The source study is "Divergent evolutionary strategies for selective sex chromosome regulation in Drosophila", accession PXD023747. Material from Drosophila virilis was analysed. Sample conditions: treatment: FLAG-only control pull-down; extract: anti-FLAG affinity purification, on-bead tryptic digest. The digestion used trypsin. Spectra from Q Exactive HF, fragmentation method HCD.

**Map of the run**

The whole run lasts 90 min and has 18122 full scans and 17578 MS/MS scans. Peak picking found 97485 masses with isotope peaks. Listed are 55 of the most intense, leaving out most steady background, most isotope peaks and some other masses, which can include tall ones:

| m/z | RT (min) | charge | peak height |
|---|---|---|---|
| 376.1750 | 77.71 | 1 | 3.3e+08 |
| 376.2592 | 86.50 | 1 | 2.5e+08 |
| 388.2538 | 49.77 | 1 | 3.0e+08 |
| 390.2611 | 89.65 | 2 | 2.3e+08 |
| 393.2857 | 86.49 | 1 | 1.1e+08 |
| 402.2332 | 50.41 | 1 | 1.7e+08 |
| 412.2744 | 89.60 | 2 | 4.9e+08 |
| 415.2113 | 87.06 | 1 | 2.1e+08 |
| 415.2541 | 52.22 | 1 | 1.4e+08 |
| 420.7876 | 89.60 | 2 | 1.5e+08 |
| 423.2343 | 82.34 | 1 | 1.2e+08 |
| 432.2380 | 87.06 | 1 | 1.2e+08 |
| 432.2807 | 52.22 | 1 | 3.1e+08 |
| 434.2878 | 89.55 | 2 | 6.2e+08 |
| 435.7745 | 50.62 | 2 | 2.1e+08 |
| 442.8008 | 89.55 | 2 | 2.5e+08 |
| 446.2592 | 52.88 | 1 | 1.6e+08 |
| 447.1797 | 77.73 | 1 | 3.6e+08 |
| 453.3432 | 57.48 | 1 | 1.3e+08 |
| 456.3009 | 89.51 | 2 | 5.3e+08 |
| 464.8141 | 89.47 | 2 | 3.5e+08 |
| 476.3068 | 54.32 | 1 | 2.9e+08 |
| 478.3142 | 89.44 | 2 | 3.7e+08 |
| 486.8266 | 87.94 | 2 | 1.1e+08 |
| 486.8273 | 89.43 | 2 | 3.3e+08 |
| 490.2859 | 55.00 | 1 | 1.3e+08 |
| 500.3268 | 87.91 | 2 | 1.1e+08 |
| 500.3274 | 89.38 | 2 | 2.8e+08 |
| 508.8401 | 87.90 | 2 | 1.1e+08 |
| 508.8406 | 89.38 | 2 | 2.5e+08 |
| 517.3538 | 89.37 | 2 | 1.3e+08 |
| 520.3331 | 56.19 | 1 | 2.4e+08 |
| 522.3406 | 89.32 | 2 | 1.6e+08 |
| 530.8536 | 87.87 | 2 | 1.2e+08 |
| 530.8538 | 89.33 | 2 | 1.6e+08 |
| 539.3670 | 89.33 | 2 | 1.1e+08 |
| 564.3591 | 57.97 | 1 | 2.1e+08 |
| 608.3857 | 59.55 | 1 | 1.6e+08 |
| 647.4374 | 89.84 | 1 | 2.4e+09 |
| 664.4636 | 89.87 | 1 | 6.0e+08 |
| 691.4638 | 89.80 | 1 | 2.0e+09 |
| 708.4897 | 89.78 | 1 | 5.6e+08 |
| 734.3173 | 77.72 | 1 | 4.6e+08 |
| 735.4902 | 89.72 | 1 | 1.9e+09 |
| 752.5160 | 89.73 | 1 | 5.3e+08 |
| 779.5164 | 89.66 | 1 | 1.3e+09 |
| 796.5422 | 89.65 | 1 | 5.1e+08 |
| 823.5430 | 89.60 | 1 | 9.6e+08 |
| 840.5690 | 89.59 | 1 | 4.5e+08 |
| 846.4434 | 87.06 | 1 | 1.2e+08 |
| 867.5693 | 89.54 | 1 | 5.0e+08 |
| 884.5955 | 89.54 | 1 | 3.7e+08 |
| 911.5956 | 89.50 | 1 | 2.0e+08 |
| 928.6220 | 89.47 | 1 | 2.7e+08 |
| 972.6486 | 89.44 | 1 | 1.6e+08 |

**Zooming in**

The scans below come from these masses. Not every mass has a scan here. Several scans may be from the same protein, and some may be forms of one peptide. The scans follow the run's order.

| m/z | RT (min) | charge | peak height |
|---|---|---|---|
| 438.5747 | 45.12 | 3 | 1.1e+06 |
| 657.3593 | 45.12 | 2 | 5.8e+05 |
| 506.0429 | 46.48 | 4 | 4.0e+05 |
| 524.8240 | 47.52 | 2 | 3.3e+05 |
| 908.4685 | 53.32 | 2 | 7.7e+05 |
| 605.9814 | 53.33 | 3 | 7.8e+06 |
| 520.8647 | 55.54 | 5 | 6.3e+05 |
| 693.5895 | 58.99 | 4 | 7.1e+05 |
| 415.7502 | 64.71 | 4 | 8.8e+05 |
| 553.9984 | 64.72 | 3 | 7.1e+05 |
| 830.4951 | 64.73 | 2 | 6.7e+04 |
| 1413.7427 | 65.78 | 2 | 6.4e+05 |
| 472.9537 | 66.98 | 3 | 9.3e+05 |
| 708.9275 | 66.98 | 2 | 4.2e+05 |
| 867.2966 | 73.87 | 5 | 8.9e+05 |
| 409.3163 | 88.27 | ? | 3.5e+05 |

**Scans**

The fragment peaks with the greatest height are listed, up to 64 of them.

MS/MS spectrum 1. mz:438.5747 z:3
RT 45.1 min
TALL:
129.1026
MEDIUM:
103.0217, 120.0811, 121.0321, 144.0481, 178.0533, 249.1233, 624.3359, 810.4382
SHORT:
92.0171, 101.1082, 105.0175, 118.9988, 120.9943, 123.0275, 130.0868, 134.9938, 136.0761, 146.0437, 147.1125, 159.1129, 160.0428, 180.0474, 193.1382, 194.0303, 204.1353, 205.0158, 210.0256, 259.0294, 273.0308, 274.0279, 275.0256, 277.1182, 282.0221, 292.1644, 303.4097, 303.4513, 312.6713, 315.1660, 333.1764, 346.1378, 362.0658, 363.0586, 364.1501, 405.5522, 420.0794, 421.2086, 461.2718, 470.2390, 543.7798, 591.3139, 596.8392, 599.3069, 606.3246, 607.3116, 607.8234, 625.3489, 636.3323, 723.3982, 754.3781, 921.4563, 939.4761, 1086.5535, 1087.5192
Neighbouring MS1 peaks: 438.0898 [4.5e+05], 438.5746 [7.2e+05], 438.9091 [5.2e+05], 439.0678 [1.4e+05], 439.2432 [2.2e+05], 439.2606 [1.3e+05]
Likeliest peptide: VKFESVYKEGK
Certainty: 0.99
Source protein: 60S ribosomal protein L27 (Dvir\GJ10202, B4M4N7)
Fragment assignments:
147.1125	y1
204.1353	y2
333.1764	y3
461.2718	y4
624.3359	y5
312.6713	y5^2+
723.3982	y6
810.4382	y7
939.4761	y8
470.2390	y8^2+
1086.5535	y9
543.7798	y9^2+
607.8234	y10^2+
405.5522	y10^3+
591.3139	b5
129.1026	y1-18
130.0868	y1-17
315.1660	y3-18
606.3246	y5-18
607.3116	y5-17
921.4563	y8-18
599.3069	y10-17^2+
346.1378	int FES-18
364.1501	int FES
421.2086	int YKE
101.1082	imm K
120.0811	imm F
136.0761	imm Y

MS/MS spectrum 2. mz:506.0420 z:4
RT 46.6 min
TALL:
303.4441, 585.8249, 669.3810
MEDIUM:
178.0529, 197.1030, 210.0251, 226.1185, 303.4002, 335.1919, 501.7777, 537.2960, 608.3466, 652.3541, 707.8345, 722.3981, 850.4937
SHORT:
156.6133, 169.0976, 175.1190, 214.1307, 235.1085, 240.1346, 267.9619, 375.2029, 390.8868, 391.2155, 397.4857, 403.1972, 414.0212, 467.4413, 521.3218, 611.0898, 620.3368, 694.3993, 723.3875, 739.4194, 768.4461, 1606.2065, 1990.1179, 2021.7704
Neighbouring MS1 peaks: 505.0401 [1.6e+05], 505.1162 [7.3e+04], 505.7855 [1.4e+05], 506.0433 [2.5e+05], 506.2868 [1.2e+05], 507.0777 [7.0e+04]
Likeliest peptide: GRPPLSNKPAAYVPSGRPR picked at isotope +1
Certainty: 0.90
Source protein: Chromosomal protein D1 (Dvir\GJ10103, B4M554)
Fragment assignments:
175.1190	y1
669.3810	y6
335.1919	y6^2+
768.4461	y7
501.7777	y9^2+
537.2960	y10^2+
585.8249	y11^2+
390.8868	y11^3+
214.1307	b2
521.3218	b5
608.3466	b6
722.3981	b7
850.4937	b8
652.3541	y6-17
197.1030	b2-17
391.2155	b4-17
694.3993	a7
169.0976	int PA
235.1085	int AY
240.1346	int PAA
403.1972	int PAAY

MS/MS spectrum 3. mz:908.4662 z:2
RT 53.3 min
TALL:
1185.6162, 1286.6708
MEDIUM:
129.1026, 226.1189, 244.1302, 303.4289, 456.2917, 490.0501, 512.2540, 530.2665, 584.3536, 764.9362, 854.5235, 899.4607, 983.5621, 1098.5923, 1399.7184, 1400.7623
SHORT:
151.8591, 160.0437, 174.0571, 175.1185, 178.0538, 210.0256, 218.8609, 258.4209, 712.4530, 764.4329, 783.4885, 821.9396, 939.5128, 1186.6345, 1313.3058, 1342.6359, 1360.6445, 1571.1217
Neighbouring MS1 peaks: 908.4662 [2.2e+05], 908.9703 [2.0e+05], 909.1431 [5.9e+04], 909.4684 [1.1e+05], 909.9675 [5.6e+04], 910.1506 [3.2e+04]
Likeliest peptide: [+42.0106]-MDKLTSDEAAKQPALR
Certainty: 0.99
Source protein: [histone H3]-lysine(36) N-trimethyltransferase (Dvir\GJ13235, B4LGJ8)
Fragment assignments:
175.1185	y1
456.2917	y4
584.3536	y5
712.4530	y6
783.4885	y7
854.5235	y8
983.5621	y9
1098.5923	y10
1185.6162	y11
1286.6708	y12
764.4329	y14^2+
821.9396	y15^2+
174.0571	b1
530.2665	b4
1360.6445	b12
512.2540	b4-18
1342.6359	b12-18
899.4607	p-18^2+
226.1189	int QP
244.1302	int DK

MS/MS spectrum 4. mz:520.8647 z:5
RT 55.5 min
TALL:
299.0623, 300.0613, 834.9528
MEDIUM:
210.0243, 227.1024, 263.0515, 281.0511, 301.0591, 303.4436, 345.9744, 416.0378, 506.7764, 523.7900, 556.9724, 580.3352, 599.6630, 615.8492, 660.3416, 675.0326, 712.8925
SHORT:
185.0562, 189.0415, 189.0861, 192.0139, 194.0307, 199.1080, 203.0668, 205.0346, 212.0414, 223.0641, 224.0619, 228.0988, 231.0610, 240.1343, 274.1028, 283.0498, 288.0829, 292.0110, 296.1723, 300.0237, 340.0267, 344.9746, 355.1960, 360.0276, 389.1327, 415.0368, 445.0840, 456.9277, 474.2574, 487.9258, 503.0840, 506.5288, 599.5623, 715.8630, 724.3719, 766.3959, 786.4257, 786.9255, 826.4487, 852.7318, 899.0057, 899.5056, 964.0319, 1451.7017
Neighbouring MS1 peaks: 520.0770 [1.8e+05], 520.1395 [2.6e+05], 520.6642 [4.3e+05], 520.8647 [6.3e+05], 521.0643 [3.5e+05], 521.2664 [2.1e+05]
Likeliest peptide: TSDDGTPEKPFGHALVAGIDRYPR picked at isotope +1
Certainty: 0.90
Source protein: 60S ribosomal protein L27 (Dvir\GJ10202, B4M4N7)
Fragment assignments:
296.1723	y4^2+
474.2574	y8^2+
523.7900	y9^2+
580.3352	y10^2+
615.8492	y11^2+
712.8925	y13^2+
786.4257	y14^2+
834.9528	y15^2+
556.9724	y15^3+
899.0057	y16^2+
599.6630	y16^3+
675.0326	y18^3+
189.0861	b2
826.4487	y15-17^2+
274.1028	int DGT
288.0829	int DDG
355.1960	int PEK
389.1327	int DDGT
786.9255	y14^2+ iso1
899.5056	y16^2+ iso1

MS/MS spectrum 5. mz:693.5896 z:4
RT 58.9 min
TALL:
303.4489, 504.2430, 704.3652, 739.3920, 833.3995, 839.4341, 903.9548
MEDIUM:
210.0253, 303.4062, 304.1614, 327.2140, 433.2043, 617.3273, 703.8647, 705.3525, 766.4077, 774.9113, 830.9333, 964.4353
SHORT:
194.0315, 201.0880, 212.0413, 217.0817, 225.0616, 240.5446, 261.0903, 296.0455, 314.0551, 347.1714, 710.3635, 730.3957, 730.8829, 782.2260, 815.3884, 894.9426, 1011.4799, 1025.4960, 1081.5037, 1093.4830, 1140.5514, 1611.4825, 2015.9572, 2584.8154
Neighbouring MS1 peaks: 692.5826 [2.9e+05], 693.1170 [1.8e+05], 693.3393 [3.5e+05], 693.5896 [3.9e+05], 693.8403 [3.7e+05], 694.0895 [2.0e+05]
Likeliest peptide: LGRPPKVNAQESEAAEEMESLAEER picked at isotope +1
Certainty: 0.99
Source protein: [histone H3]-lysine(36) N-trimethyltransferase (Dvir\GJ13235, B4LGJ8)
Fragment assignments:
304.1614	y2
433.2043	y3
504.2430	y4
617.3273	y5
704.3652	y6
833.3995	y7
964.4353	y8
1093.4830	y9
815.3884	y22^3+
327.2140	b3
739.3920	b14^2+
774.9113	b15^2+
839.4341	b16^2+
903.9548	b17^2+
730.3957	b14-18^2+
730.8829	b14-17^2+
894.9426	b17-18^2+
201.0880	int EA
217.0817	int ES
261.0903	int EM

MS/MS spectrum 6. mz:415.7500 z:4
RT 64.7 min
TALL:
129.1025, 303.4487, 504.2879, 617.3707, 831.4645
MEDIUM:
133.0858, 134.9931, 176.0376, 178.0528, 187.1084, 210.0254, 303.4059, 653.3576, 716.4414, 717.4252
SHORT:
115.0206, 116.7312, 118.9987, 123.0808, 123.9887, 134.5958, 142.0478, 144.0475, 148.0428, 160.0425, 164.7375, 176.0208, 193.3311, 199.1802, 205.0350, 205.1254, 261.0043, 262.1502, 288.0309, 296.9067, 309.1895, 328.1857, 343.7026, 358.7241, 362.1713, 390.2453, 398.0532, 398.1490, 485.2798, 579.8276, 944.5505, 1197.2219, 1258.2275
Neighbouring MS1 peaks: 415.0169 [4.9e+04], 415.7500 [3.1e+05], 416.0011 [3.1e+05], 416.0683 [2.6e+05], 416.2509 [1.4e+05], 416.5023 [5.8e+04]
Likeliest peptide: IIKFDVLDVLNKSR
Certainty: 0.99
Source protein: [histone H3]-lysine(36) N-trimethyltransferase (Dvir\GJ13235, B4LGJ8)
Fragment assignments:
262.1502	y2
390.2453	y3
504.2879	y4
831.4645	y7
579.8276	y10^2+
653.3576	y11^2+
617.3707	b5
309.1895	b5^2+
716.4414	b6
358.7241	b6^2+
944.5505	b8
199.1802	a2
328.1857	int DVL
362.1713	int FDV

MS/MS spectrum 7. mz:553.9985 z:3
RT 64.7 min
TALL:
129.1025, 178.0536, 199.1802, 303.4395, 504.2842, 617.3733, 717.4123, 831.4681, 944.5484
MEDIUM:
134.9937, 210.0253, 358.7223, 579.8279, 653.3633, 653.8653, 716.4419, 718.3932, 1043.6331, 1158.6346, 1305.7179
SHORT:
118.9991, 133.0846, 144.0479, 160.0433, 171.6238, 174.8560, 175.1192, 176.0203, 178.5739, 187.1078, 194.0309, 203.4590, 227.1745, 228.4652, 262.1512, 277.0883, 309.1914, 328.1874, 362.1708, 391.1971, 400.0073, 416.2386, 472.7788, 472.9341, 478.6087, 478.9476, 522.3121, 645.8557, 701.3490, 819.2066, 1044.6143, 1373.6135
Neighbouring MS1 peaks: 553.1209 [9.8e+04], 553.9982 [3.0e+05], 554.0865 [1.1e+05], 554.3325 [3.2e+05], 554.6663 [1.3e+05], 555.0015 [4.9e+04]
Same neutral mass as scan 6, in a different charge state and at about the same time. Recurring here: that scan's b6, b6^2+, b8, y2, y4, y7, y10^2+ and y11^2+.
Likeliest peptide: IIKFDVLDVLNKSR
Certainty: 0.99
Source protein: [histone H3]-lysine(36) N-trimethyltransferase (Dvir\GJ13235, B4LGJ8)
Fragment assignments:
175.1192	y1
262.1512	y2
504.2842	y4
831.4681	y7
416.2386	y7^2+
579.8279	y10^2+
1305.7179	y11
653.3633	y11^2+
717.4123	y12^2+
478.6087	y12^3+
227.1745	b2
617.3733	b5
309.1914	b5^2+
716.4419	b6
358.7223	b6^2+
944.5484	b8
472.7788	b8^2+
522.3121	b9^2+
199.1802	a2
328.1874	int DVL
362.1708	int FDV
391.1971	int KFD
478.9476	y12^3+ iso1
653.8653	y11^2+ iso1

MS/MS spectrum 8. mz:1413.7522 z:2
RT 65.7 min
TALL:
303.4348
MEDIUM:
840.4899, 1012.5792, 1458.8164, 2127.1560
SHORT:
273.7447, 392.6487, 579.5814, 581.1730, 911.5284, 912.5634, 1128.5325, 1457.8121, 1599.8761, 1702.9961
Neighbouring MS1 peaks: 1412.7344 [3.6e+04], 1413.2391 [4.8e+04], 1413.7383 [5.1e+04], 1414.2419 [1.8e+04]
Likeliest peptide: IDSNAPTPTSQLAASASTVTAPIIEVNR picked at isotope +2
Certainty: 0.55
Competing matches: something else 0.45
Source protein: [histone H3]-lysine(36) N-trimethyltransferase (Dvir\GJ13235, B4LGJ8), if the peptide is right
Fragment assignments:
840.4899	y7
911.5284	y8
1012.5792	y9
1457.8121	y14
1599.8761	y16
1458.8164	y14 iso1

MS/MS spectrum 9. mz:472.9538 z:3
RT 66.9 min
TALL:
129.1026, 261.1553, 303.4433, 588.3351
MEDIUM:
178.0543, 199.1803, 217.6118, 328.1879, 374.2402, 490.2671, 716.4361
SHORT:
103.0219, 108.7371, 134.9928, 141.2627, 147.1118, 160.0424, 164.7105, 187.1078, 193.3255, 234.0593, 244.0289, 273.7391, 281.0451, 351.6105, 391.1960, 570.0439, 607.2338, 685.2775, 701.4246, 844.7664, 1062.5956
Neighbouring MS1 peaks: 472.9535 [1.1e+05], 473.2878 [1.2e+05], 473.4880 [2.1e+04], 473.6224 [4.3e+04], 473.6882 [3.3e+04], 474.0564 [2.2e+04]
Compared with scan 6, this peptide measures about 243.13 Da lighter. The peaks in common include scan 6's b6. Shifted by that mass: that scan's y3 to 147.1118 (y1 here), y4 to 261.1553 (y2 here), y7 to 588.3351 (y5 here).
Likeliest peptide: IIKFDVLDVLNK
Certainty: 0.99
Source protein: [histone H3]-lysine(36) N-trimethyltransferase (Dvir\GJ13235, B4LGJ8)
Fragment assignments:
147.1118	y1
261.1553	y2
374.2402	y3
588.3351	y5
701.4246	y6
1062.5956	y9
716.4361	b6
129.1026	y1-18
199.1803	a2
328.1879	int DVL
391.1960	int KFD
490.2671	int KFDV

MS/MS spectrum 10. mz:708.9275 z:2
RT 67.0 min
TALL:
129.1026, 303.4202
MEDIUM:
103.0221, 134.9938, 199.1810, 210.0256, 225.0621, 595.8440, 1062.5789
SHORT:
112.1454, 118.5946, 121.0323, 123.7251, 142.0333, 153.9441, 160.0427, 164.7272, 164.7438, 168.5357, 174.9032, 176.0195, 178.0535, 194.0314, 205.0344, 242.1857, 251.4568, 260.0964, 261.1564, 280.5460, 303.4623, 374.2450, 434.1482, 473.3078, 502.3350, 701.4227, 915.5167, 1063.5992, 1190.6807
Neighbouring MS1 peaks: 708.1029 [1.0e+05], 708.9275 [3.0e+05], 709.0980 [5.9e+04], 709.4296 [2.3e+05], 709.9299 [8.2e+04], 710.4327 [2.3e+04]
The same neutral mass as scan 9, at another charge and at about the same time. Shared peaks include that scan's y2, y3, y6 and y9.
Likeliest peptide: IIKFDVLDVLNK
Certainty: 0.99
Source protein: [histone H3]-lysine(36) N-trimethyltransferase (Dvir\GJ13235, B4LGJ8)
Fragment assignments:
261.1564	y2
374.2450	y3
473.3078	y4
701.4227	y6
915.5167	y8
1062.5789	y9
1190.6807	y10
595.8440	y10^2+
502.3350	b4
129.1026	y1-18
199.1810	a2

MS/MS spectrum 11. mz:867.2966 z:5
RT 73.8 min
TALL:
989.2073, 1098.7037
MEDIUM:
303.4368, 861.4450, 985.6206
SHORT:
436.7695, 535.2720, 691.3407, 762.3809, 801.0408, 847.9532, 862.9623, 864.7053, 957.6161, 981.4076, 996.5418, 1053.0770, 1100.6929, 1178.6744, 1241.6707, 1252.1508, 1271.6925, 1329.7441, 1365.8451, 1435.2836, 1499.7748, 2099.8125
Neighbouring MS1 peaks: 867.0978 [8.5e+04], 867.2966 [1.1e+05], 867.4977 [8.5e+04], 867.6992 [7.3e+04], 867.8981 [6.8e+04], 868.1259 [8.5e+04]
Likeliest peptide: LITPRPPPLLPAVPPLPTLDMFTKPKPMPSLIVAQVSSDR picked at isotope +2
Certainty: 0.90
Source protein: [histone H3]-lysine(36) N-trimethyltransferase (Dvir\GJ13235, B4LGJ8)
Fragment assignments:
691.3407	y6
762.3809	y7
861.4450	y8
1271.6925	y12
1499.7748	y14
862.9623	y16^2+
989.2073	y27^3+
436.7695	b8^2+
985.6206	b9
1098.7037	b10
1365.8451	b13

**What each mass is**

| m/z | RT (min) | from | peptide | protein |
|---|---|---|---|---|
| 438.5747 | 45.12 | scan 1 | VKFESVYKEGK | 60S ribosomal protein L27 (B4M4N7) |
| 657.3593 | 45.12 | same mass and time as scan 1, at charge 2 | VKFESVYKEGK | 60S ribosomal protein L27 (B4M4N7) |
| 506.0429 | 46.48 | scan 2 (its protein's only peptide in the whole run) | GRPPLSNKPAAYVPSGRPR picked at isotope +1 | Chromosomal protein D1 (B4M554) (rests on one peptide) |
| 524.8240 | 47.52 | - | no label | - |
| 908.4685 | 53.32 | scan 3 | [+42.0106]-MDKLTSDEAAKQPALR | [histone H3]-lysine(36) N-trimethyltransferase (B4LGJ8) |
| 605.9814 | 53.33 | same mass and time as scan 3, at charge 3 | [+42.0106]-MDKLTSDEAAKQPALR | [histone H3]-lysine(36) N-trimethyltransferase (B4LGJ8) |
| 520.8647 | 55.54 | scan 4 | TSDDGTPEKPFGHALVAGIDRYPR picked at isotope +1 | 60S ribosomal protein L27 (B4M4N7) |
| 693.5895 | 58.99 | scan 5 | LGRPPKVNAQESEAAEEMESLAEER picked at isotope +1 | [histone H3]-lysine(36) N-trimethyltransferase (B4LGJ8) |
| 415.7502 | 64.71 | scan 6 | IIKFDVLDVLNKSR | [histone H3]-lysine(36) N-trimethyltransferase (B4LGJ8) |
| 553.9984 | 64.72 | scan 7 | IIKFDVLDVLNKSR | [histone H3]-lysine(36) N-trimethyltransferase (B4LGJ8) |
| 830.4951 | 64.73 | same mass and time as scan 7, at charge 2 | IIKFDVLDVLNKSR | [histone H3]-lysine(36) N-trimethyltransferase (B4LGJ8) |
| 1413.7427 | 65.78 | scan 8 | IDSNAPTPTSQLAASASTVTAPIIEVNR picked at isotope +2 (uncertain) | [histone H3]-lysine(36) N-trimethyltransferase (B4LGJ8), if the peptide is right |
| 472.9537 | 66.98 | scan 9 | IIKFDVLDVLNK | [histone H3]-lysine(36) N-trimethyltransferase (B4LGJ8) |
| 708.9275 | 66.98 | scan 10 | IIKFDVLDVLNK | [histone H3]-lysine(36) N-trimethyltransferase (B4LGJ8) |
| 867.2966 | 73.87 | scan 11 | LITPRPPPLLPAVPPLPTLDMFTKPKPMPSLIVAQVSSDR picked at isotope +2 | [histone H3]-lysine(36) N-trimethyltransferase (B4LGJ8) |
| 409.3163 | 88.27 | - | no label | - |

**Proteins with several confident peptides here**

- Scans 1 and 4: 2 peptides of 60S ribosomal protein L27 (Dvir\GJ10202, B4M4N7). These scans cover residues 28-51 and 115-125 of its 135 residues.
- Scans 3, 5, 6, 7, 9, 10 and 11: 5 peptides of [histone H3]-lysine(36) N-trimethyltransferase (Dvir\GJ13235, B4LGJ8). These scans cover residues 1-16, 19-43, 60-73 and 112-151 of its 2005 residues. Scan 8 may belong here too.